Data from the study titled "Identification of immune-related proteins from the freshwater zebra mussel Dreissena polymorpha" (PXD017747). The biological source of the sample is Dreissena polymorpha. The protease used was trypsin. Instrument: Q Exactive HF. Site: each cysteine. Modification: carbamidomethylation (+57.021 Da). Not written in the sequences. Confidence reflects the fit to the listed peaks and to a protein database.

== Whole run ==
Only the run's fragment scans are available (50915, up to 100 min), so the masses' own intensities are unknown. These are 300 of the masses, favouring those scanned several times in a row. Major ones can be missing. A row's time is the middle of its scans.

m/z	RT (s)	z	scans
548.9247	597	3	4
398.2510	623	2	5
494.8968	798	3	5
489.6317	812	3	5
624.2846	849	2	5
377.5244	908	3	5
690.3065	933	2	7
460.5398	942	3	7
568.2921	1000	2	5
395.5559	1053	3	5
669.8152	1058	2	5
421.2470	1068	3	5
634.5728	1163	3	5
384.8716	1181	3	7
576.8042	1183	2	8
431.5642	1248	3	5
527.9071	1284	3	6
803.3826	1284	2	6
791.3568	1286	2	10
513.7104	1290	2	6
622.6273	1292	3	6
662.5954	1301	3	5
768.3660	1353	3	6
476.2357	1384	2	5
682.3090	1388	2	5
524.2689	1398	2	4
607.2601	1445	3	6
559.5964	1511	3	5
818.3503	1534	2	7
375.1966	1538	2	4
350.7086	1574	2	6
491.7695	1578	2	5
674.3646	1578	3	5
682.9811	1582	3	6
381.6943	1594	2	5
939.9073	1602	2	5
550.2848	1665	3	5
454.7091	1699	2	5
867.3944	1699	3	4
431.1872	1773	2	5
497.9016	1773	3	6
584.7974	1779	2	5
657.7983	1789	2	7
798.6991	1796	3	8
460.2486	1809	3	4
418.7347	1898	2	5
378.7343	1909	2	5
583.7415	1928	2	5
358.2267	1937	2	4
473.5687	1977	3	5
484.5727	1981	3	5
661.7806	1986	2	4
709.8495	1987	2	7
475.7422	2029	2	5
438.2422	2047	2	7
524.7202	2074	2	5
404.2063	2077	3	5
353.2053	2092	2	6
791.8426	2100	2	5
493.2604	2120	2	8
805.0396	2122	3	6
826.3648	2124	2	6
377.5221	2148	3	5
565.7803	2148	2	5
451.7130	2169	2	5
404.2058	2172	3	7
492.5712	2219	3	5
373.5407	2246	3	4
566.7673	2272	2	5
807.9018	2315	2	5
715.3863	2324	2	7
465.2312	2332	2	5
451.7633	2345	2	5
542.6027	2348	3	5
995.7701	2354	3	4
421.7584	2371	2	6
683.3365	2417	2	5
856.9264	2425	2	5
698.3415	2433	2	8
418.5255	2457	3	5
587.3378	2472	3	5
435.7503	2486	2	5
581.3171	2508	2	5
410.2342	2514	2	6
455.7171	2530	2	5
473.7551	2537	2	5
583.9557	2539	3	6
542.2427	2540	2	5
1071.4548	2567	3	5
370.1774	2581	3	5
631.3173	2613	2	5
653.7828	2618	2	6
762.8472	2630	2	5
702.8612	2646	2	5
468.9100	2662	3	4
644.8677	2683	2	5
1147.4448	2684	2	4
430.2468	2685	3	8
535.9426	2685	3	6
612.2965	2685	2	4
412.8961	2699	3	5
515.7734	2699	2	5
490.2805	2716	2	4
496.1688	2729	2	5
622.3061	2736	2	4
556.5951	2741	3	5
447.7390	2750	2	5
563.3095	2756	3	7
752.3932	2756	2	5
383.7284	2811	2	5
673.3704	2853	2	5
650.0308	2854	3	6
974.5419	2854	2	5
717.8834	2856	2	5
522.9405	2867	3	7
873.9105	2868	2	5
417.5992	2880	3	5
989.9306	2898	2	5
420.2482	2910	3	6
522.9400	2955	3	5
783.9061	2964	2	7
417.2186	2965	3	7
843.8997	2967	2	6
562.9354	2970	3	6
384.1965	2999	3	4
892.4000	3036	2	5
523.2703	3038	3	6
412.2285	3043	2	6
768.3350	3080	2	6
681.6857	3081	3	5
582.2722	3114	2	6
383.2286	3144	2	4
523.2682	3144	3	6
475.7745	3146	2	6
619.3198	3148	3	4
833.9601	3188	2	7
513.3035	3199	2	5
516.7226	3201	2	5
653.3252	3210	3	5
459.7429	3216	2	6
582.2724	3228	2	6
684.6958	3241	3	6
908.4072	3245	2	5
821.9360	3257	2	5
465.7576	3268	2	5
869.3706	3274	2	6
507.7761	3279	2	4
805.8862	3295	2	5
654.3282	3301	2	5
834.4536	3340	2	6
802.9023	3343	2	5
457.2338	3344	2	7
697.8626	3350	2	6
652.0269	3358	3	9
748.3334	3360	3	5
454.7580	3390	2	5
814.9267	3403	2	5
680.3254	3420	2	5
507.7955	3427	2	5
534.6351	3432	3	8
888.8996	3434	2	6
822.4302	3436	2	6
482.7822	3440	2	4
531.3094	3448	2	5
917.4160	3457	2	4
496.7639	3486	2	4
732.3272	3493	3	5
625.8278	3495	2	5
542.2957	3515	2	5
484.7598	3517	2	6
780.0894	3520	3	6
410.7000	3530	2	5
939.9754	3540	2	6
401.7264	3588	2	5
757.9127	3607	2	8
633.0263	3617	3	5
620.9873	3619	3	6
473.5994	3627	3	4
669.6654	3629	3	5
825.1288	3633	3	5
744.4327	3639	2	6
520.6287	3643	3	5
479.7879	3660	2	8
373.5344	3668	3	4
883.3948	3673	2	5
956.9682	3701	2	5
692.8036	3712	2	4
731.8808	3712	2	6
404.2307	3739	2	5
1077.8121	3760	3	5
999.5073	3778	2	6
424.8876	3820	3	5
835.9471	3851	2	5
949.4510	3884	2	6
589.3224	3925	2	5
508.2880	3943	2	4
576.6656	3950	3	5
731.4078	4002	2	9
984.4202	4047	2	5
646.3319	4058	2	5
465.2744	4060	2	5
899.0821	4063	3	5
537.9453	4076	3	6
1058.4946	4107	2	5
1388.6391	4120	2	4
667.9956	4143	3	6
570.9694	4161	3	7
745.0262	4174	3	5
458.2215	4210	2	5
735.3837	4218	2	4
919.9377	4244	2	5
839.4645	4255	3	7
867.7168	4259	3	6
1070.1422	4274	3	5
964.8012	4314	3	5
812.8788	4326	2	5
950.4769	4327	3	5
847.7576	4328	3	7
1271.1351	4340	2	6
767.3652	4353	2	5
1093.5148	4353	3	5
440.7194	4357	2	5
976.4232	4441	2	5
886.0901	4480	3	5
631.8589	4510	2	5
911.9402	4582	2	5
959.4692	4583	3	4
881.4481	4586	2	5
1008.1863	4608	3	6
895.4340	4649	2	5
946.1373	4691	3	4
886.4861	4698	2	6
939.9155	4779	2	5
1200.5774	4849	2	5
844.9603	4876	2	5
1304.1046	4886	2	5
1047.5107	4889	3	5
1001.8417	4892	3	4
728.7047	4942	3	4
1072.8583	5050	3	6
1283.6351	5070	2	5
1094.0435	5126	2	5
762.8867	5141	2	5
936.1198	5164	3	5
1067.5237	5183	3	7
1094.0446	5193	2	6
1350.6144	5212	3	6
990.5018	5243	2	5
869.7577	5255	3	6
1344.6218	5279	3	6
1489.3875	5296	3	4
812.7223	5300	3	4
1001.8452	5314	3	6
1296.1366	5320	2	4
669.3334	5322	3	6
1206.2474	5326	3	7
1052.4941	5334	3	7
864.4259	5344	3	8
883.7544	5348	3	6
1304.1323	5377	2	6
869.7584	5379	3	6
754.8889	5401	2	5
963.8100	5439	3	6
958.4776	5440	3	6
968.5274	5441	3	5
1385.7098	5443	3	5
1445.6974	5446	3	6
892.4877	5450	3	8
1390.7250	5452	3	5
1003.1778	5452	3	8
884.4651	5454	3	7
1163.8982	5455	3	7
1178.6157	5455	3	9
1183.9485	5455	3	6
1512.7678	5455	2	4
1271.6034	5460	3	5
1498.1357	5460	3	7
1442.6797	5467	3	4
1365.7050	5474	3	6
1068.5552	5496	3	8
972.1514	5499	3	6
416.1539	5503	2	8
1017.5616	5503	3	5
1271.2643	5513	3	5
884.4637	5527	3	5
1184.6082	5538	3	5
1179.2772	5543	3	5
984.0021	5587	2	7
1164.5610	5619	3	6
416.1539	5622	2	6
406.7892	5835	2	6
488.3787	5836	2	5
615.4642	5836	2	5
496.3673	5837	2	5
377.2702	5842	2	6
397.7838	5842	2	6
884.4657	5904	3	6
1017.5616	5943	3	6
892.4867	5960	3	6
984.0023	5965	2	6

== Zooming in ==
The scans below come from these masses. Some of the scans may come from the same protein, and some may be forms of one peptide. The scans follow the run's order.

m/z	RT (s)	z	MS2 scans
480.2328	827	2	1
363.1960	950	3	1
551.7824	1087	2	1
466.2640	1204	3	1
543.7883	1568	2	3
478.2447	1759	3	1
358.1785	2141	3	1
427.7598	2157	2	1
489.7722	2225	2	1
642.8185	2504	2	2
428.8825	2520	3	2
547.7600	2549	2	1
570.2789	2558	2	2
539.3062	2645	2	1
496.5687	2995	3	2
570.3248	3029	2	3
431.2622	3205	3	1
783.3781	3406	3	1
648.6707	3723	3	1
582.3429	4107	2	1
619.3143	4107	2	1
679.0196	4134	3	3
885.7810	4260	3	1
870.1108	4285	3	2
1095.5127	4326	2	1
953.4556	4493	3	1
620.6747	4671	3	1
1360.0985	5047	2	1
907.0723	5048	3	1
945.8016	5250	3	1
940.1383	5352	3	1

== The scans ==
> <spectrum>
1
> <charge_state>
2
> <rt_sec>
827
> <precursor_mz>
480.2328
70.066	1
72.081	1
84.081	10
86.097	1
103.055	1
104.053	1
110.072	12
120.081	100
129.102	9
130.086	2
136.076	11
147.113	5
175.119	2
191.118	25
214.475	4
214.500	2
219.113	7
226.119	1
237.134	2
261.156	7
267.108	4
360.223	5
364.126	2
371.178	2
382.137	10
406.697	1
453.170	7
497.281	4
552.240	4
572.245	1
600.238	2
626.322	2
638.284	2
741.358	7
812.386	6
Candidate: FADEHVNK, probability 0.99
Protein: Uncharacterized protein (DPMN_118122, A0A9D4JN80)
Peak identities:
m/z 72.081: Imm-V
m/z 84.081: Imm-K-NH3
m/z 110.072: Imm-H
m/z 120.081: Imm-F
m/z 129.102: y1-H2O+
m/z 130.086: y1-NH3+
m/z 147.113: y1+
m/z 191.118: a2+
m/z 219.113: b2+
m/z 237.134: HV internal
m/z 261.156: y2+
m/z 267.108: EH internal
m/z 360.223: y3+
m/z 364.126: DEH-H2O internal
m/z 371.178: y6++
m/z 382.137: DEH internal
m/z 406.697: y7++
m/z 453.170: ADEH internal
m/z 497.281: y4+
m/z 572.245: a5+
m/z 600.238: b5+
m/z 626.322: y5+
m/z 812.386: y7+

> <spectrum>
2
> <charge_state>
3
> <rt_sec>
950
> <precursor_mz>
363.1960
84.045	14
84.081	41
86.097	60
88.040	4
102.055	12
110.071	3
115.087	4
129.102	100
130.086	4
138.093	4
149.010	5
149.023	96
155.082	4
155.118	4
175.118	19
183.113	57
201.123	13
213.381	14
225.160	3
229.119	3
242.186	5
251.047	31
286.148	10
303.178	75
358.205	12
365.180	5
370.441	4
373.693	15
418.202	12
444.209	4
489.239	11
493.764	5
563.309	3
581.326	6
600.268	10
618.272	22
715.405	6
Candidate: EVLKEADQR, probability 0.99
Protein: Alanine--tRNA ligase (DPMN_169393, A0A9D4DV47)
Peak identities:
m/z 84.045: Imm-E-H2O
m/z 84.081: Imm-K-NH3
m/z 86.097: Imm-L/I
m/z 88.040: Imm-D
m/z 102.055: a1+
m/z 175.118: y1+
m/z 201.123: a2+
m/z 229.119: b2+
m/z 286.148: y2-NH3+
m/z 303.178: y2+
m/z 365.180: y6-NH3++
m/z 373.693: y6++
m/z 418.202: y3+
m/z 444.209: KEAD internal
m/z 489.239: y4+
m/z 581.326: b5-H2O+
m/z 600.268: y5-H2O+
m/z 618.272: y5+

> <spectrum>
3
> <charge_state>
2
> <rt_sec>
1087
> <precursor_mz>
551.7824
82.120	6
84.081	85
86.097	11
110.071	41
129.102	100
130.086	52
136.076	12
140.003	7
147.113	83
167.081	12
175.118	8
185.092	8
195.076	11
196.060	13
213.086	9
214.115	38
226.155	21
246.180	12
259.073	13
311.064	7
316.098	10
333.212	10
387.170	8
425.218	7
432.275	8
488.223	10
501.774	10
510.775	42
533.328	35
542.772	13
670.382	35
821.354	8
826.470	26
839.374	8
Candidate: EM[+15.9949]GVHTVSVK, probability 0.99
Protein: Uncharacterized protein (DPMN_118122, A0A9D4JN80)
Peak identities:
m/z 84.081: Imm-K-NH3
m/z 110.071: Imm-H
m/z 129.102: y1-H2O+
m/z 130.086: y1-NH3+
m/z 147.113: y1+
m/z 213.086: b2-CH4SO+
m/z 246.180: y2+
m/z 259.073: b2-H2O+
m/z 316.098: b3-H2O+
m/z 333.212: y3+
m/z 432.275: y4+
m/z 533.328: y5+
m/z 542.772: precursor-H2O++
m/z 670.382: y6+
m/z 826.470: y8+
m/z 839.374: b8-H2O+

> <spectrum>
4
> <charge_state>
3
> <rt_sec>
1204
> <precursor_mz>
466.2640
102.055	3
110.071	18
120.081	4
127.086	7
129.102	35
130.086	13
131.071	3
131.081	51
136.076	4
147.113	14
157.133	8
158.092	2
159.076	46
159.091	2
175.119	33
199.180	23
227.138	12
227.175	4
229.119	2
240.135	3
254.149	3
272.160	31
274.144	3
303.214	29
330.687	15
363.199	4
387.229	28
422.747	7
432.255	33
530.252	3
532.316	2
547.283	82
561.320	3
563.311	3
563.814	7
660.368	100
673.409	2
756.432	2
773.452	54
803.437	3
Candidate: not identified

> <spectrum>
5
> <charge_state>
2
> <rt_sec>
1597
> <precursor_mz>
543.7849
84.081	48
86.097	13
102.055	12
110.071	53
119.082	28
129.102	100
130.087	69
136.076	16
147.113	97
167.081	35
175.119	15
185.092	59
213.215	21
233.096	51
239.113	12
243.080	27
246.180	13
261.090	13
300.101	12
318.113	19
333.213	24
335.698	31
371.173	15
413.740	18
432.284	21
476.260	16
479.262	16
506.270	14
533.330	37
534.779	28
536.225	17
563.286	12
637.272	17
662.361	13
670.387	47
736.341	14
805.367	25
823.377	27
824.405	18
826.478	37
Relative to scan 3, the neutral mass is about 16.00 Da lighter. Shared peaks include scan 3's y1+, y2+, y3+, y4+, y5+, y6+ and y8+.
Candidate: EMGVHTVSVK, probability 0.99
Protein: Uncharacterized protein (DPMN_118122, A0A9D4JN80)
Peak identities:
m/z 84.081: Imm-K-NH3
m/z 102.055: a1+
m/z 110.071: Imm-H
m/z 129.102: y1-H2O+
m/z 130.087: y1-NH3+
m/z 147.113: y1+
m/z 233.096: a2+
m/z 239.113: HT internal
m/z 243.080: b2-H2O+
m/z 246.180: y2+
m/z 261.090: b2+
m/z 300.101: b3-H2O+
m/z 318.113: b3+
m/z 333.213: y3+
m/z 335.698: y6++
m/z 413.740: y8++
m/z 432.284: y4+
m/z 479.262: y9++
m/z 533.330: y5+
m/z 534.779: precursor-H2O++
m/z 536.225: b5-H2O+
m/z 637.272: b6-H2O+
m/z 670.387: y6+
m/z 736.341: b7-H2O+
m/z 823.377: b8-H2O+
m/z 826.478: y8+

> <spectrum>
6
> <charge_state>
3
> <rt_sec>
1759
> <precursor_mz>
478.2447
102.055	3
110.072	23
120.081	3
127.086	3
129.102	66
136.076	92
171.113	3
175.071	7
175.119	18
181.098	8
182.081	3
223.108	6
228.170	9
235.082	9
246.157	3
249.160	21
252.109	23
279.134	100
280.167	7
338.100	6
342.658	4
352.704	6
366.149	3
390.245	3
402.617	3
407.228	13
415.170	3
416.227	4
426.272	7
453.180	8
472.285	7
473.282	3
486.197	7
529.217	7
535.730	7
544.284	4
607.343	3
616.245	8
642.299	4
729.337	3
Candidate: LYNHNSPTVKPY, probability 0.99
Protein: Uncharacterized protein (DPMN_087769, A0A9D4QWG8)
Peak identities:
m/z 110.072: Imm-H
m/z 136.076: Imm-Y
m/z 182.081: y1+
m/z 228.170: VK internal
m/z 249.160: a2+
m/z 252.109: NH internal
m/z 279.134: y2+
m/z 352.704: y6++
m/z 366.149: NHN internal
m/z 407.228: y3+
m/z 415.170: YNH internal
m/z 426.272: PTVK internal
m/z 453.180: NHNS internal
m/z 529.217: YNHN internal
m/z 607.343: y5+
m/z 642.299: b5+
m/z 729.337: b6+

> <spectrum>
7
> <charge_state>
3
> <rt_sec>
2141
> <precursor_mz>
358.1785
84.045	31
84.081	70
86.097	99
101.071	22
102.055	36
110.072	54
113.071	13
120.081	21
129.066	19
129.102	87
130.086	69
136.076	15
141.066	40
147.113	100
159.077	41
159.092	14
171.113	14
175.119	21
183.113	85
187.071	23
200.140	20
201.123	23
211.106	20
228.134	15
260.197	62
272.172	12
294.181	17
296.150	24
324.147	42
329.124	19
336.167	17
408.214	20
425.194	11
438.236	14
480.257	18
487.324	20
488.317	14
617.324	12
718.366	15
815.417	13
Candidate: AGEPTHWFK, probability 0.99
Protein: Sulfatase N-terminal domain-containing protein (DPMN_027439, A0A9D4RDG2)
Peak identities:
m/z 84.045: Imm-E-H2O
m/z 84.081: Imm-K-NH3
m/z 101.071: a2+
m/z 102.055: Imm-E
m/z 110.072: Imm-H
m/z 120.081: Imm-F
m/z 129.066: b2+
m/z 129.102: y1-H2O+
m/z 130.086: y1-NH3+
m/z 147.113: y1+
m/z 159.092: Imm-W
m/z 294.181: y2+
m/z 336.167: PTH internal
m/z 408.214: y6++
m/z 425.194: THW internal
m/z 480.257: y3+
m/z 617.324: y4+
m/z 718.366: y5+
m/z 815.417: y6+

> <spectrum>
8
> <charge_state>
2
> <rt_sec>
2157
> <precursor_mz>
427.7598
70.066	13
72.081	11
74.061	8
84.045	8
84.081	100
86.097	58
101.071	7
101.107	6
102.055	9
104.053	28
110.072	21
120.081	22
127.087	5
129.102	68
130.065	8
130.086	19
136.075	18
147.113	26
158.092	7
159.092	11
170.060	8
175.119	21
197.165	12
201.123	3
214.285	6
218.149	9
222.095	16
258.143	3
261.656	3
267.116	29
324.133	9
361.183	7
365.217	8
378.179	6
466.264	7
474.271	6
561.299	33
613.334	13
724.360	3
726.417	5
Candidate: KIFTFAK, probability 0.99
Protein: Tyrosine--tRNA ligase (DPMN_053343, A0A9D4HS36)
Peak identities:
m/z 74.061: Imm-T
m/z 84.081: Imm-K-NH3
m/z 86.097: Imm-L/I
m/z 101.107: a1+
m/z 120.081: Imm-F
m/z 129.102: y1-H2O+
m/z 130.086: y1-NH3+
m/z 147.113: y1+
m/z 201.123: y2-NH3+
m/z 218.149: y2+
m/z 365.217: y3+
m/z 466.264: y4+
m/z 613.334: y5+
m/z 726.417: y6+

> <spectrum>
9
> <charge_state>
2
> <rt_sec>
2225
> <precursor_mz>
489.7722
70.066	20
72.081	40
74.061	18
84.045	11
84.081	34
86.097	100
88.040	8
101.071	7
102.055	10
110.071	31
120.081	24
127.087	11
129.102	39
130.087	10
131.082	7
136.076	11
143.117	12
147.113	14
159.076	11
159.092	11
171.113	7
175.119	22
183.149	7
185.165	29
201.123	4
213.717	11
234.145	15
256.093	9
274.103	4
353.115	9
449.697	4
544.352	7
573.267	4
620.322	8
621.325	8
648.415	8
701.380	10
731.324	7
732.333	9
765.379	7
Candidate: TGEFVVK[+43.0058]R, probability 0.40
Protein: Tyrosine--tRNA ligase (DPMN_053343, A0A9D4HS36), if the peptide is right
Peak identities:
m/z 72.081: Imm-V
m/z 74.061: a1+
m/z 84.045: Imm-E-H2O
m/z 102.055: Imm-E
m/z 120.081: Imm-F
m/z 131.082: a2+
m/z 159.076: b2+
m/z 175.119: y1+
m/z 544.352: y4+

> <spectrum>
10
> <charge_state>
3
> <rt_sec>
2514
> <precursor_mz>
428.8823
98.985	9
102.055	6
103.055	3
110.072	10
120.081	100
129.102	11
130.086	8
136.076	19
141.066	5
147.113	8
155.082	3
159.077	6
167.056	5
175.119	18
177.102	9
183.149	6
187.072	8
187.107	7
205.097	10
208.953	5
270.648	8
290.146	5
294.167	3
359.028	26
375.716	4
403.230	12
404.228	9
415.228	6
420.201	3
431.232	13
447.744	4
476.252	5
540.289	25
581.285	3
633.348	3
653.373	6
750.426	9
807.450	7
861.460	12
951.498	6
Candidate: FGEGSGPIHLDR, probability 0.99
Protein: SRCR domain-containing protein (DPMN_073559, A0A9D4HDE6)
Peak identities:
m/z 102.055: Imm-E
m/z 110.072: Imm-H
m/z 120.081: Imm-F
m/z 155.082: GP internal
m/z 159.077: GE-CO internal
m/z 175.119: y1+
m/z 177.102: a2+
m/z 187.072: GE internal
m/z 205.097: b2+
m/z 270.648: y4++
m/z 290.146: y2+
m/z 375.716: y6++
m/z 403.230: y3+
m/z 404.228: y7++
m/z 447.744: y8++
m/z 476.252: y9++
m/z 540.289: y4+
m/z 653.373: y5+
m/z 750.426: y6+
m/z 807.450: y7+
m/z 951.498: y9+

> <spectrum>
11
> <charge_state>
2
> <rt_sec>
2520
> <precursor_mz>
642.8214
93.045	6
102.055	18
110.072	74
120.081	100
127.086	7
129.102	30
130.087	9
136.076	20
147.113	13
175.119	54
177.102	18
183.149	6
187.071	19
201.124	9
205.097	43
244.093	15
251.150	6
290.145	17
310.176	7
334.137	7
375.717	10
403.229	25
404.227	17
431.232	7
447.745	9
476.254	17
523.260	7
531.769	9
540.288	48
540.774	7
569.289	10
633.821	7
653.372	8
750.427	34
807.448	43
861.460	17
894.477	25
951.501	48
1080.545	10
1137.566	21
Same neutral mass as scan 10, in a different charge state and at about the same time. The peaks in common include scan 10's y5+, y6+, y6++, y7+, y7++, y8++, y9+ and y9++.
Candidate: FGEGSGPIHLDR, probability 0.99
Protein: SRCR domain-containing protein (DPMN_073559, A0A9D4HDE6)
Peak identities:
m/z 102.055: Imm-E
m/z 110.072: Imm-H
m/z 120.081: Imm-F
m/z 175.119: y1+
m/z 177.102: a2+
m/z 187.071: GE internal
m/z 205.097: b2+
m/z 244.093: GEG internal
m/z 251.150: IH internal
m/z 290.145: y2+
m/z 334.137: b3+
m/z 375.717: y6++
m/z 403.229: y3+
m/z 404.227: y7++
m/z 447.745: y8++
m/z 476.254: y9++
m/z 523.260: y4-NH3+
m/z 531.769: y10-H2O++
m/z 540.288: y4+
m/z 540.774: y10++
m/z 569.289: y11++
m/z 633.821: precursor-H2O++
m/z 653.372: y5+
m/z 750.427: y6+
m/z 807.448: y7+
m/z 894.477: y8+
m/z 951.501: y9+
m/z 1080.545: y10+
m/z 1137.566: y11+

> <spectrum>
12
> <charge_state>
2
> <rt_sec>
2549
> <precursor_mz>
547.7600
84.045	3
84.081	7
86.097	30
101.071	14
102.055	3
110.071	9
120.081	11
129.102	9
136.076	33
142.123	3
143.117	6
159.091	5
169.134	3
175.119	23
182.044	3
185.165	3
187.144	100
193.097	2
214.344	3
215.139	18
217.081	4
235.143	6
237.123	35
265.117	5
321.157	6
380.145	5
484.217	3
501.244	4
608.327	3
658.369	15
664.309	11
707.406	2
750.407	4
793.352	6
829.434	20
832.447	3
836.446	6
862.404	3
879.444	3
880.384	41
Candidate: TLSEYYYR, probability 0.99
Protein: Sulfatase N-terminal domain-containing protein (DPMN_027439, A0A9D4RDG2)
Peak identities:
m/z 84.045: Imm-E-H2O
m/z 86.097: Imm-L/I
m/z 102.055: Imm-E
m/z 136.076: Imm-Y
m/z 175.119: y1+
m/z 187.144: a2+
m/z 215.139: b2+
m/z 217.081: SE internal
m/z 321.157: y2-NH3+
m/z 380.145: SEY internal
m/z 484.217: y3-NH3+
m/z 501.244: y3+
m/z 664.309: y4+
m/z 793.352: y5+
m/z 880.384: y6+

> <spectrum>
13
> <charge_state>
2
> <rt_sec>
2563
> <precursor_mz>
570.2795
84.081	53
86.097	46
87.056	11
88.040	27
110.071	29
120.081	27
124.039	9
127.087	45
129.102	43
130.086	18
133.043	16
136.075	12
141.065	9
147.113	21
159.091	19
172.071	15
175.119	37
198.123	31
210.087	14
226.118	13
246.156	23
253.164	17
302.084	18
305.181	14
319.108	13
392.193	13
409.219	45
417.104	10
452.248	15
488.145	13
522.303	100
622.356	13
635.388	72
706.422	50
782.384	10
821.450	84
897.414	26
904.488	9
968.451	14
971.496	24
Candidate: NGM[+15.9949]DAILYAR, probability 0.99
Protein: Uncharacterized protein (DPMN_153806, A0A9D4FQK8)
Peak identities:
m/z 86.097: Imm-L/I
m/z 87.056: a1+
m/z 88.040: Imm-D
m/z 136.075: Imm-Y
m/z 172.071: b2+
m/z 175.119: y1+
m/z 246.156: y2+
m/z 302.084: b3-NH3+
m/z 319.108: b3+
m/z 392.193: y3-NH3+
m/z 409.219: y3+
m/z 417.104: b4-NH3+
m/z 488.145: b5-NH3+
m/z 522.303: y4+
m/z 635.388: y5+
m/z 706.422: y6+
m/z 821.450: y7+
m/z 904.488: y8-CH4SO+

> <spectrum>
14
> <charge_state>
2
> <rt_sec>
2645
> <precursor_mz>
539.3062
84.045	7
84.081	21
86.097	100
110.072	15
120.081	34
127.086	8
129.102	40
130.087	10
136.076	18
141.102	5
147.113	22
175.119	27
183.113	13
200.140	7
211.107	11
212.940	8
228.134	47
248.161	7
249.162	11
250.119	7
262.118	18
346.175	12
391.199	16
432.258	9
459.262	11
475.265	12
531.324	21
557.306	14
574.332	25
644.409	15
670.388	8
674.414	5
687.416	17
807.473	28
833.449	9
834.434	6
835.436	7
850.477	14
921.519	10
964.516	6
Candidate: INYLVK[+43.0058]ER, probability 0.85
Protein: Uncharacterized protein (DPMN_118122, A0A9D4JN80)
Peak identities:
m/z 84.045: Imm-E-H2O
m/z 86.097: Imm-L/I
m/z 136.076: Imm-Y
m/z 175.119: y1+
m/z 200.140: a2+
m/z 211.107: b2-NH3+
m/z 228.134: b2+
m/z 391.199: b3+
m/z 475.265: y3+
m/z 557.306: y4-NH3+
m/z 574.332: y4+
m/z 670.388: y5-NH3+
m/z 687.416: y5+
m/z 833.449: y6-NH3+
m/z 850.477: y6+
m/z 964.516: y7+

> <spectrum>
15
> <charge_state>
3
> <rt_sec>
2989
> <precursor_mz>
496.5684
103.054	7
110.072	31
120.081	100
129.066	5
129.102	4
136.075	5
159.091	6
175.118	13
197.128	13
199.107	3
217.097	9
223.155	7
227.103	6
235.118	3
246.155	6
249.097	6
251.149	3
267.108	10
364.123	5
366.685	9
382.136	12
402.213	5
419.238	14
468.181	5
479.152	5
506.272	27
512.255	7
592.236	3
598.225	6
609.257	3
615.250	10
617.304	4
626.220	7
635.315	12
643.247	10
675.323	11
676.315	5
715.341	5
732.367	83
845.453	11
Candidate: FNDEHIPESPFR, probability 0.99
Protein: Uncharacterized protein (DPMN_118122, A0A9D4JN80)
Peak identities:
m/z 110.072: Imm-H
m/z 120.081: Imm-F
m/z 175.118: y1+
m/z 199.107: PE-CO internal
m/z 223.155: HI-CO internal
m/z 227.103: PE internal
m/z 249.097: EH-H2O internal
m/z 251.149: HI internal
m/z 267.108: EH internal
m/z 364.123: DEH-H2O internal
m/z 366.685: y6++
m/z 382.136: DEH internal
m/z 402.213: y3-NH3+
m/z 419.238: y3+
m/z 506.272: y4+
m/z 615.250: a5+
m/z 617.304: y5-H2O+
m/z 626.220: b5-NH3+
m/z 635.315: y5+
m/z 643.247: b5+
m/z 715.341: y6-NH3+
m/z 732.367: y6+
m/z 845.453: y7+

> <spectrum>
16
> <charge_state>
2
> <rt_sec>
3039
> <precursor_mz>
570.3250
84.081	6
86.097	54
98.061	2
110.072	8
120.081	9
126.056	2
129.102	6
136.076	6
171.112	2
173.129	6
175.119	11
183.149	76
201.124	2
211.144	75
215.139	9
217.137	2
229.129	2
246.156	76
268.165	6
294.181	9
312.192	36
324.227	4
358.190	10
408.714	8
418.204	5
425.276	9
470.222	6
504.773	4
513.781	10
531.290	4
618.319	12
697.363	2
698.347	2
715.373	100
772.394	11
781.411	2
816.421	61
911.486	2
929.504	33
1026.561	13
Candidate: IPITPSIGDAR, probability 0.99
Protein: Uncharacterized protein (DPMN_118122, A0A9D4JN80)
Peak identities:
m/z 86.097: Imm-L/I
m/z 171.112: IG internal
m/z 173.129: SI-CO internal
m/z 175.119: y1+
m/z 183.149: a2+
m/z 201.124: SI internal
m/z 211.144: b2+
m/z 215.139: IT internal
m/z 229.129: y2-NH3+
m/z 246.156: y2+
m/z 294.181: PIT-H2O internal
m/z 312.192: PIT internal
m/z 324.227: b3+
m/z 358.190: y7++
m/z 408.714: y8++
m/z 418.204: y4+
m/z 425.276: b4+
m/z 470.222: PSIGD internal
m/z 504.773: y10-H2O++
m/z 513.781: y10++
m/z 531.290: y5+
m/z 618.319: y6+
m/z 697.363: y7-H2O+
m/z 698.347: y7-NH3+
m/z 715.373: y7+
m/z 816.421: y8+
m/z 911.486: y9-H2O+
m/z 929.504: y9+
m/z 1026.561: y10+

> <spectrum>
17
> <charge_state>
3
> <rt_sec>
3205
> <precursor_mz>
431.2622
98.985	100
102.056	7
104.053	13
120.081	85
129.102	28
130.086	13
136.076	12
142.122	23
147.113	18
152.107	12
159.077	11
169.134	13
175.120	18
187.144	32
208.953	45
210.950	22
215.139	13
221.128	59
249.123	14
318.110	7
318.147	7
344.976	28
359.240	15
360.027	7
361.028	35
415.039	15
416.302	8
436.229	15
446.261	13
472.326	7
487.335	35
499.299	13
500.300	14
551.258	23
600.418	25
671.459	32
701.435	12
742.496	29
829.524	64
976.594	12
Candidate: LTTFSAALALRK, probability 0.99
Protein: Uncharacterized protein (DPMN_087769, A0A9D4QWG8)
Peak identities:
m/z 120.081: Imm-F
m/z 129.102: y1-H2O+
m/z 130.086: y1-NH3+
m/z 147.113: y1+
m/z 187.144: a2+
m/z 215.139: b2+
m/z 416.302: y3+
m/z 487.335: y4+
m/z 600.418: y5+
m/z 671.459: y6+
m/z 742.496: y7+
m/z 829.524: y8+
m/z 976.594: y9+

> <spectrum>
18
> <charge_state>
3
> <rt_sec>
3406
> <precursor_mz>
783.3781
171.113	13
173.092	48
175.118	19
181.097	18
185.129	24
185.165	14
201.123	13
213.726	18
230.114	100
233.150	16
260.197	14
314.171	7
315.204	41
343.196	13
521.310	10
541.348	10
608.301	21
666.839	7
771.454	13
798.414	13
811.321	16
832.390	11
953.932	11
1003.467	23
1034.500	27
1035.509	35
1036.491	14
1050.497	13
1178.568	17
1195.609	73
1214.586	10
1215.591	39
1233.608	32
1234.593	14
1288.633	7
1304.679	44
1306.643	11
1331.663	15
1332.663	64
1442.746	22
Candidate: TAGIVEDNSEHPSNVYNNFLK, probability 0.90
Protein: Uncharacterized protein (DPMN_087769, A0A9D4QWG8)
Peak identities:
m/z 171.113: GI internal
m/z 173.092: b2+
m/z 230.114: b3+
m/z 260.197: y2+
m/z 315.204: a4+
m/z 343.196: b4+
m/z 521.310: y4+
m/z 666.839: y11++
m/z 798.414: y6+
m/z 953.932: y16++
m/z 1003.467: y17++
m/z 1195.609: y10+
m/z 1332.663: y11+

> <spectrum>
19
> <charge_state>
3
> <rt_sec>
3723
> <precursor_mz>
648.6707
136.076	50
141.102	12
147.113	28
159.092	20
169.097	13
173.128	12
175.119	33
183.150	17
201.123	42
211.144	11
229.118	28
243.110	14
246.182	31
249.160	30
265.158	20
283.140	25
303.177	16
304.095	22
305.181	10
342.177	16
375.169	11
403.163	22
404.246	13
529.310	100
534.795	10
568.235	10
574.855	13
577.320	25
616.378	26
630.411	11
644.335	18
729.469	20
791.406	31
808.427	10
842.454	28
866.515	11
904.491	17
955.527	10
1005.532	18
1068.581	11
Candidate: IPANVQQGMTLFDPKER, probability 0.99
Protein: Uncharacterized protein (DPMN_153806, A0A9D4FQK8)
Peak identities:
m/z 175.119: y1+
m/z 183.150: a2+
m/z 211.144: b2+
m/z 265.158: y4++
m/z 283.140: PAN internal
m/z 342.177: NVQ internal
m/z 529.310: y4+
m/z 644.335: y5+
m/z 791.406: y6+
m/z 808.427: b8+
m/z 904.491: y7+
m/z 1005.532: y8+

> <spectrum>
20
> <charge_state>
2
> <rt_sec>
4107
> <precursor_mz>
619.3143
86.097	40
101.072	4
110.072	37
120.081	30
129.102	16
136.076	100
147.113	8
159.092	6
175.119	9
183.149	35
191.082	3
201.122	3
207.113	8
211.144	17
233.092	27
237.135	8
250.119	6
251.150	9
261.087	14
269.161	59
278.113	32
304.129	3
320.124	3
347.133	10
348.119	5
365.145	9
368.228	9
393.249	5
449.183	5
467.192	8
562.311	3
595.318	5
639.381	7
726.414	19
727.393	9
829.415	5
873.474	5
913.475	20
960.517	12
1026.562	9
Candidate: YNSFSGTLIHV, probability 0.99
Protein: C1q domain-containing protein (DPMN_132873, A0A9D4FUL3)
Peak identities:
m/z 86.097: Imm-L/I
m/z 110.072: Imm-H
m/z 120.081: Imm-F
m/z 136.076: Imm-Y
m/z 237.135: y2-H2O+
m/z 250.119: a2+
m/z 251.150: IH internal
m/z 261.087: b2-NH3+
m/z 278.113: b2+
m/z 347.133: b3-H2O+
m/z 348.119: b3-NH3+
m/z 365.145: b3+
m/z 368.228: y3+
m/z 639.381: y6+
m/z 726.414: y7+
m/z 873.474: y8+
m/z 960.517: y9+

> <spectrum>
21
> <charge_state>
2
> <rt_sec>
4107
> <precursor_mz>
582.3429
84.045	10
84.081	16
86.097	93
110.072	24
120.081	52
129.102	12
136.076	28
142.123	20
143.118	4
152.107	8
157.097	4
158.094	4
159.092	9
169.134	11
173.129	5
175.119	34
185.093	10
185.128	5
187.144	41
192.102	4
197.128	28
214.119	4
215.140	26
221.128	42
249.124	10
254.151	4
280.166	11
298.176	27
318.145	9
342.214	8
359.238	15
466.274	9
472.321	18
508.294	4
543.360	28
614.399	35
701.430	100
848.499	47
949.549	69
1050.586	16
Relative to scan 17, the neutral mass is about 128.09 Da lighter. The peaks in common include scan 17's b2+. Moved by the same mass: that scan's y4+ to 359.238 (y3+ here), y5+ to 472.321 (y4+ here), y6+ to 543.360 (y5+ here), y7+ to 614.399 (y6+ here), y8+ to 701.430 (y7+ here).
Candidate: LTTFSAALALR, probability 0.99
Protein: Uncharacterized protein (DPMN_087769, A0A9D4QWG8)
Peak identities:
m/z 86.097: Imm-L/I
m/z 120.081: Imm-F
m/z 158.094: y1-NH3+
m/z 175.119: y1+
m/z 185.128: AL internal
m/z 187.144: a2+
m/z 197.128: b2-H2O+
m/z 215.140: b2+
m/z 221.128: TF-CO internal
m/z 249.124: TF internal
m/z 298.176: b3-H2O+
m/z 342.214: y3-NH3+
m/z 359.238: y3+
m/z 466.274: y9-H2O++
m/z 472.321: y4+
m/z 543.360: y5+
m/z 614.399: y6+
m/z 701.430: y7+
m/z 848.499: y8+
m/z 949.549: y9+
m/z 1050.586: y10+

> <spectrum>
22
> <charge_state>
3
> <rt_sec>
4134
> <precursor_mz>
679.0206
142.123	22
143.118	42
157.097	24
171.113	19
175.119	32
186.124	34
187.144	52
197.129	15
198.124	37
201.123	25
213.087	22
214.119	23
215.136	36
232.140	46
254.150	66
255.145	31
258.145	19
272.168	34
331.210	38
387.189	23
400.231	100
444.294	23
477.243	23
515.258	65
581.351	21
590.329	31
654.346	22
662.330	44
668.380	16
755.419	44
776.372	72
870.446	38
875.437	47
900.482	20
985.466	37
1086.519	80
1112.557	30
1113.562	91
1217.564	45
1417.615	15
Candidate: GLTIGKPCSFVVNFN[+0.9840]GAPR, probability 0.90
Protein: Uncharacterized protein (DPMN_118122, A0A9D4JN80)
Peak identities:
m/z 143.118: a2+
m/z 171.113: b2+
m/z 175.119: y1+
m/z 254.150: b3-H2O+
m/z 255.145: y2-NH3+
m/z 400.231: y4+
m/z 515.258: y5+
m/z 662.330: y6+
m/z 776.372: y7+
m/z 875.437: y8+

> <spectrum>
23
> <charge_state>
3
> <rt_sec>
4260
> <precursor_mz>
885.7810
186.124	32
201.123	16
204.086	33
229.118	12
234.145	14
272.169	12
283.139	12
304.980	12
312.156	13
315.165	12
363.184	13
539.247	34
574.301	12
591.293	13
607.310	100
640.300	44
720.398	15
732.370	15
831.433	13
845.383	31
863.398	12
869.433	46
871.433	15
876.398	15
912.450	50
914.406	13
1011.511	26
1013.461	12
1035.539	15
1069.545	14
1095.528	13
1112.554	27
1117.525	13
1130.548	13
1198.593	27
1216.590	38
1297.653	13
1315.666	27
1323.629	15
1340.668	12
Candidate: GKPSGFQEQASVVVETVTK[+43.0058]TSSMSK, probability 0.40
Protein: Uncharacterized protein (DPMN_118122, A0A9D4JN80), if the peptide is right
Peak identities:
m/z 186.124: b2+
m/z 201.123: TV internal
m/z 229.118: VE internal
m/z 234.145: y2+
m/z 539.247: y5+
m/z 574.301: b6+
m/z 640.300: y6+
m/z 912.450: y8+
m/z 1011.511: y9+
m/z 1013.461: b10-NH3+
m/z 1095.528: y10-NH3+
m/z 1112.554: y10+
m/z 1117.525: b11+
m/z 1198.593: b12-H2O+
m/z 1216.590: b12+
m/z 1297.653: b13-H2O+
m/z 1315.666: b13+
m/z 1323.629: y12-NH3+
m/z 1340.668: y12+

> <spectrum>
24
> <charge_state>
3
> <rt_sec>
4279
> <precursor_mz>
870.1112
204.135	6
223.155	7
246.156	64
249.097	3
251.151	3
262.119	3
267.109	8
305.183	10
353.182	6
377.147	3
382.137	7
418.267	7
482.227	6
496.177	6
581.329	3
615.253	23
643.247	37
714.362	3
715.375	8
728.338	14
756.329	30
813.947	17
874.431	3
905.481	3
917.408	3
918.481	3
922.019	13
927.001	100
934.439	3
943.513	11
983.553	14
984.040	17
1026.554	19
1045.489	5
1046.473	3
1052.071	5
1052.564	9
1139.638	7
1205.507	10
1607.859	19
Compared with scan 16, the neutral mass is about 1468.68 Da heavier. Recurring here: scan 16's y2+, y7+ and y10+.
Candidate: FNDEHIPESPFRIPITPSIGDAR, probability 0.90
Protein: Uncharacterized protein (DPMN_118122, A0A9D4JN80)
Peak identities:
m/z 223.155: HI-CO internal
m/z 246.156: y2+
m/z 249.097: EH-H2O internal
m/z 251.151: HI internal
m/z 262.119: b2+
m/z 267.109: EH internal
m/z 377.147: b3+
m/z 382.137: DEH internal
m/z 496.177: NDEH internal
m/z 615.253: a5+
m/z 643.247: b5+
m/z 714.362: PESPFR internal
m/z 715.375: y7+
m/z 728.338: a6+
m/z 756.329: b6+
m/z 813.947: y15++
m/z 918.481: y17-NH3++
m/z 927.001: y17++
m/z 983.553: y18++
m/z 1026.554: y10+
m/z 1052.071: y19++
m/z 1052.564: y19++ iso1
m/z 1139.638: y11+

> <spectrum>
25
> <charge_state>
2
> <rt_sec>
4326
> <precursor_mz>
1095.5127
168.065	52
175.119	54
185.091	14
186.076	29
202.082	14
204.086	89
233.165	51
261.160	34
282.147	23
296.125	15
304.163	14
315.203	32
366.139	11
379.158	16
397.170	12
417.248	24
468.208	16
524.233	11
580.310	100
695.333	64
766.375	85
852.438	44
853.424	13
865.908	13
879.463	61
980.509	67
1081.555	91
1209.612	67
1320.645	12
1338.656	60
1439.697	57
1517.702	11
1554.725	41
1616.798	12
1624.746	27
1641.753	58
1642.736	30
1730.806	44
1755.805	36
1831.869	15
Candidate: FLSSNSDTEQTTLADYIER, probability 0.99
Protein: Histidine kinase/HSP90-like ATPase domain-containing protein (DPMN_005153, A0A9D4MS56)
Peak identities:
m/z 175.119: y1+
m/z 202.082: SN internal
m/z 233.165: a2+
m/z 261.160: b2+
m/z 304.163: y2+
m/z 417.248: y3+
m/z 580.310: y4+
m/z 695.333: y5+
m/z 766.375: y6+
m/z 879.463: y7+
m/z 980.509: y8+
m/z 1081.555: y9+
m/z 1209.612: y10+
m/z 1320.645: y11-H2O+
m/z 1338.656: y11+
m/z 1439.697: y12+
m/z 1554.725: y13+
m/z 1624.746: y14-NH3+
m/z 1641.753: y14+
m/z 1755.805: y15+

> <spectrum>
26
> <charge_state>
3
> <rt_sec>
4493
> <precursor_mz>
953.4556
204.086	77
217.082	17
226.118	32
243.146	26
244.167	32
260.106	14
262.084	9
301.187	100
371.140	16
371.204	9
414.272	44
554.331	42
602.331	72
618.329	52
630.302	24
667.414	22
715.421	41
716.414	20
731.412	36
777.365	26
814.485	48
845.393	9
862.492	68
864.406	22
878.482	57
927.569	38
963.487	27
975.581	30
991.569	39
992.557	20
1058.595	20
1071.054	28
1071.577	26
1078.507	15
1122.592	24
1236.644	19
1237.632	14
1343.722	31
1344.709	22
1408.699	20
Candidate: NKQCVFSVDTSNAGNNMLFIGM[+15.9949]IGPK, probability 0.95; alternatively NKQCVFSVDTSNAGNNM[+15.9949]LFIGMIGPK, probability 0.05
Protein: Uncharacterized protein (DPMN_118122, A0A9D4JN80)
Peak identities, assuming the first:
m/z 217.082: DT internal
m/z 226.118: b2-NH3+
m/z 243.146: b2+
m/z 244.167: y2+
m/z 260.106: CV internal
m/z 301.187: y3+
m/z 371.204: b3+
m/z 414.272: y4+
m/z 554.331: y6-CH4SO+
m/z 618.329: y6+
m/z 630.302: b5+
m/z 667.414: y7-CH4SO+
m/z 731.412: y7+
m/z 777.365: b6+
m/z 814.485: y8-CH4SO+
m/z 864.406: b7+
m/z 878.482: y8+
m/z 927.569: y9-CH4SO+
m/z 963.487: b8+
m/z 991.569: y9+
m/z 1078.507: b9+
m/z 1122.592: y10+
m/z 1236.644: y11+
m/z 1343.722: y13-CH4SO+

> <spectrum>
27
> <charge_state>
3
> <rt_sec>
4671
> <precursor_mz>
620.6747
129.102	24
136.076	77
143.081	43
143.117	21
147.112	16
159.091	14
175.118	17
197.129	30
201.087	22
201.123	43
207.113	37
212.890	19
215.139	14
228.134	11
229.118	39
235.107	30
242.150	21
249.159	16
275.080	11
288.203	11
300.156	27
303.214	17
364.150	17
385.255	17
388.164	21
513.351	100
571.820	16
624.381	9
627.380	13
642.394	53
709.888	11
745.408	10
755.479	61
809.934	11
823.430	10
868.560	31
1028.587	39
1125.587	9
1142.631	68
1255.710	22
Candidate: AAVEAYLNCLLEPIRK, probability 0.99
Protein: Tyrosine--tRNA ligase (DPMN_053343, A0A9D4HS36)
Peak identities:
m/z 129.102: y1-H2O+
m/z 136.076: Imm-Y
m/z 143.081: b2+
m/z 147.112: y1+
m/z 201.087: EA internal
m/z 201.123: VE-CO internal
m/z 207.113: AY-CO internal
m/z 228.134: LN internal
m/z 229.118: VE internal
m/z 235.107: AY internal
m/z 242.150: b3+
m/z 275.080: NC internal
m/z 300.156: AVE internal
m/z 303.214: y2+
m/z 364.150: EAY internal
m/z 388.164: LNC internal
m/z 513.351: y4+
m/z 571.820: y9++
m/z 624.381: y5-H2O+
m/z 642.394: y5+
m/z 709.888: y11++
m/z 745.408: y12++
m/z 755.479: y6+
m/z 809.934: y13++
m/z 868.560: y7+
m/z 1028.587: y8+
m/z 1142.631: y9+
m/z 1255.710: y10+

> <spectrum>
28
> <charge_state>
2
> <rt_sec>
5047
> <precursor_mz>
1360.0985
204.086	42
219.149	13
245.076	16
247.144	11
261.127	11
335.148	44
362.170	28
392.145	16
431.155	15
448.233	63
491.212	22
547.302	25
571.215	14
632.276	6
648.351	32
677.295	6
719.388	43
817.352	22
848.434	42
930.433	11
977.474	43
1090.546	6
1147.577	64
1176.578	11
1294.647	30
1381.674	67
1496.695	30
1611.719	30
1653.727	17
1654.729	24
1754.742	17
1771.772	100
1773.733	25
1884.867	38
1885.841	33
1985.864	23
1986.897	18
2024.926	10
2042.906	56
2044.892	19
Candidate: VFDEWGTICDDSFGLEEATVICR, probability 0.99
Protein: SRCR domain-containing protein (DPMN_073559, A0A9D4HDE6)
Peak identities:
m/z 219.149: a2+
m/z 245.076: DE internal
m/z 247.144: b2+
m/z 335.148: y2+
m/z 362.170: b3+
m/z 392.145: FDE internal
m/z 431.155: DEW internal
m/z 448.233: y3+
m/z 491.212: b4+
m/z 547.302: y4+
m/z 648.351: y5+
m/z 677.295: b5+
m/z 719.388: y6+
m/z 817.352: b7-H2O+
m/z 848.434: y7+
m/z 930.433: b8-H2O+
m/z 977.474: y8+
m/z 1090.546: y9+
m/z 1147.577: y10+
m/z 1294.647: y11+
m/z 1381.674: y12+
m/z 1496.695: y13+
m/z 1611.719: y14+
m/z 1754.742: y15-NH3+
m/z 1771.772: y15+
m/z 1884.867: y16+
m/z 1985.864: y17+
m/z 2024.926: y18-H2O+
m/z 2042.906: y18+

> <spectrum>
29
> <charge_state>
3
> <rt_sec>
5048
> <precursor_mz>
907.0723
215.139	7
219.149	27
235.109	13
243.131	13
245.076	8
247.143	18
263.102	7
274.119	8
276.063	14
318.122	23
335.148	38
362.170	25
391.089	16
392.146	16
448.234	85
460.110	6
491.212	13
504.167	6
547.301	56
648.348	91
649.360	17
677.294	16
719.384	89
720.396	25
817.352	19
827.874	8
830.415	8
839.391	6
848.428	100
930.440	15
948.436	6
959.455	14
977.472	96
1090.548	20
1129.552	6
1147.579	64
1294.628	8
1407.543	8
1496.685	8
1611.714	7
The same neutral mass as scan 28, at another charge and at about the same time. The peaks in common include that scan's y6+, y7+, y8+, y9+, y10+, y11+, y13+ and y14+.
Candidate: VFDEWGTICDDSFGLEEATVICR, probability 0.99
Protein: SRCR domain-containing protein (DPMN_073559, A0A9D4HDE6)
Peak identities:
m/z 215.139: TI internal
m/z 219.149: a2+
m/z 235.109: SF internal
m/z 245.076: DE internal
m/z 247.143: b2+
m/z 263.102: FD internal
m/z 274.119: IC internal
m/z 276.063: CD internal
m/z 318.122: y2-NH3+
m/z 335.148: y2+
m/z 362.170: b3+
m/z 391.089: CDD internal
m/z 392.146: FDE internal
m/z 448.234: y3+
m/z 491.212: b4+
m/z 547.301: y4+
m/z 648.348: y5+
m/z 677.294: b5+
m/z 719.384: y6+
m/z 817.352: b7-H2O+
m/z 830.415: y7-H2O+
m/z 848.428: y7+
m/z 930.440: b8-H2O+
m/z 948.436: b8+
m/z 959.455: y8-H2O+
m/z 977.472: y8+
m/z 1090.548: y9+
m/z 1129.552: y10-H2O+
m/z 1147.579: y10+
m/z 1294.628: y11+
m/z 1407.543: b12-H2O+
m/z 1496.685: y13+
m/z 1611.714: y14+

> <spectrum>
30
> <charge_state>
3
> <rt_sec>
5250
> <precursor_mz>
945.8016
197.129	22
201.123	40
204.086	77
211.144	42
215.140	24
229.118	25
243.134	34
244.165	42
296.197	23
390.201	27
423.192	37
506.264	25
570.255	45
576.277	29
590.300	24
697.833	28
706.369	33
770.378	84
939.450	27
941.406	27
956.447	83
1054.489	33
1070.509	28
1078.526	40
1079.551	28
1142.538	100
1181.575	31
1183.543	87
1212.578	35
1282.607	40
Candidate: VTPLPGTGHSQEFLEVWWSIFM[+15.9949]EK via the M+1 peak, probability 0.90
Protein: glycogenin glucosyltransferase (DPMN_139756, A0A9D4G6B5)
Peak identities:
m/z 201.123: b2+
m/z 390.201: EFL internal
m/z 423.192: y3+
m/z 506.264: y4-CH4SO+
m/z 570.255: y4+
m/z 770.378: y6+
m/z 939.450: precursor-H2O+++
m/z 956.447: y7+
m/z 1142.538: y8+
m/z 1212.578: y20++

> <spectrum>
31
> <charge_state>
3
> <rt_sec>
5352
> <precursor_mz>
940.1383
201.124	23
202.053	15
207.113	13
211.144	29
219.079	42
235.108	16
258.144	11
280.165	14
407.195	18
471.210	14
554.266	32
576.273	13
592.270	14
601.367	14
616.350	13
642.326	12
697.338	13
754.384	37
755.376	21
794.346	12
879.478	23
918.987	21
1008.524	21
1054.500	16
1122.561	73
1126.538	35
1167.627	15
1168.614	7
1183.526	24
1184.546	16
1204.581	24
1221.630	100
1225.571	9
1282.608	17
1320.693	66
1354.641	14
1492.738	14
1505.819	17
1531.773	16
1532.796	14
Candidate: VTPLPGTGHSQEFLEVWWSIFMEK, probability 0.90
Protein: glycogenin glucosyltransferase (DPMN_139756, A0A9D4G6B5)
Peak identities:
m/z 201.124: b2+
m/z 258.144: y2-H2O+
m/z 280.165: b3-H2O+
m/z 407.195: y3+
m/z 554.266: y4+
m/z 754.384: y6+
m/z 1126.538: y8+
m/z 1204.581: b12+
m/z 1354.641: y10+

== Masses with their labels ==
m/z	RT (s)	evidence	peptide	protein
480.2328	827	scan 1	FADEHVNK	Uncharacterized protein (A0A9D4JN80)
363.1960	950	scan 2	EVLKEADQR	Alanine--tRNA ligase (A0A9D4DV47)
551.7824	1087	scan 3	EM[+15.9949]GVHTVSVK	Uncharacterized protein (A0A9D4JN80)
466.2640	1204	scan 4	not assigned	-
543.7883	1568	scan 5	EMGVHTVSVK	Uncharacterized protein (A0A9D4JN80)
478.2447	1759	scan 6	LYNHNSPTVKPY	Uncharacterized protein (A0A9D4QWG8)
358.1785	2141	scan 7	AGEPTHWFK	Sulfatase N-terminal domain-containing protein (A0A9D4RDG2)
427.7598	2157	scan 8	KIFTFAK	Tyrosine--tRNA ligase (A0A9D4HS36)
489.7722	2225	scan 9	TGEFVVK[+43.0058]R (only a guess)	Tyrosine--tRNA ligase (A0A9D4HS36), if the peptide is right
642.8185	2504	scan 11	FGEGSGPIHLDR	SRCR domain-containing protein (A0A9D4HDE6)
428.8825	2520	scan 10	FGEGSGPIHLDR	SRCR domain-containing protein (A0A9D4HDE6)
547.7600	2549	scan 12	TLSEYYYR	Sulfatase N-terminal domain-containing protein (A0A9D4RDG2)
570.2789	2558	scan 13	NGM[+15.9949]DAILYAR	Uncharacterized protein (A0A9D4FQK8)
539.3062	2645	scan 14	INYLVK[+43.0058]ER	Uncharacterized protein (A0A9D4JN80)
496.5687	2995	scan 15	FNDEHIPESPFR	Uncharacterized protein (A0A9D4JN80)
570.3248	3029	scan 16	IPITPSIGDAR	Uncharacterized protein (A0A9D4JN80)
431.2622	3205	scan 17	LTTFSAALALRK	Uncharacterized protein (A0A9D4QWG8)
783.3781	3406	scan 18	TAGIVEDNSEHPSNVYNNFLK	Uncharacterized protein (A0A9D4QWG8)
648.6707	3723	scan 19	IPANVQQGMTLFDPKER	Uncharacterized protein (A0A9D4FQK8)
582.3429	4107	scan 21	LTTFSAALALR	Uncharacterized protein (A0A9D4QWG8)
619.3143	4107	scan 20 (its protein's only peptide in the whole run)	YNSFSGTLIHV	C1q domain-containing protein (A0A9D4FUL3) (rests on one peptide)
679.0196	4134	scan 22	GLTIGKPCSFVVNFN[+0.9840]GAPR	Uncharacterized protein (A0A9D4JN80)
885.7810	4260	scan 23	GKPSGFQEQASVVVETVTK[+43.0058]TSSMSK (only a guess)	Uncharacterized protein (A0A9D4JN80), if the peptide is right
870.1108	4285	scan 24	FNDEHIPESPFRIPITPSIGDAR	Uncharacterized protein (A0A9D4JN80)
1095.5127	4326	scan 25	FLSSNSDTEQTTLADYIER	Histidine kinase/HSP90-like ATPase domain-containing protein (A0A9D4MS56)
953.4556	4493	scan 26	NKQCVFSVDTSNAGNNMLFIGM[+15.9949]IGPK (site uncertain)	Uncharacterized protein (A0A9D4JN80)
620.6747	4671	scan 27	AAVEAYLNCLLEPIRK	Tyrosine--tRNA ligase (A0A9D4HS36)
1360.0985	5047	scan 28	VFDEWGTICDDSFGLEEATVICR	SRCR domain-containing protein (A0A9D4HDE6)
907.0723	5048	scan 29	VFDEWGTICDDSFGLEEATVICR	SRCR domain-containing protein (A0A9D4HDE6)
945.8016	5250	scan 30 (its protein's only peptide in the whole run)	VTPLPGTGHSQEFLEVWWSIFM[+15.9949]EK via the M+1 peak	glycogenin glucosyltransferase (A0A9D4G6B5) (rests on one peptide)
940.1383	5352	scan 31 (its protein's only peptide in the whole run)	VTPLPGTGHSQEFLEVWWSIFMEK	glycogenin glucosyltransferase (A0A9D4G6B5) (rests on one peptide)

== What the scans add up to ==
- Scans 1, 3, 5, 14, 15, 16, 22, 24 and 26: 8 peptides of Uncharacterized protein (DPMN_118122, A0A9D4JN80). These scans cover residues 3313-3320, 3401-3410, 3506-3528, 3539-3557, 3764-3789 and 3807-3814 of its 3838 residues. Scan 23 may belong here too.
- Scans 6, 17, 18 and 21: 4 peptides of Uncharacterized protein (DPMN_087769, A0A9D4QWG8). These scans cover residues 303-314, 348-368 and 580-591 of its 591 residues.
- Scans 7 and 12: 2 peptides of Sulfatase N-terminal domain-containing protein (DPMN_027439, A0A9D4RDG2). These scans cover residues 418-434 of its 518 residues.
- Scans 8 and 27: 2 peptides of Tyrosine--tRNA ligase (DPMN_053343, A0A9D4HS36). These scans cover residues 195-201 and 318-333 of its 359 residues. Scan 9 may belong here too.
- Scans 10, 11, 28 and 29: 2 peptides of SRCR domain-containing protein (DPMN_073559, A0A9D4HDE6). These scans cover residues 177-188 and 295-317 of its 483 residues.
- Scans 13 and 19: 2 peptides of Uncharacterized protein (DPMN_153806, A0A9D4FQK8). These scans cover residues 40-49 and 77-93 of its 486 residues.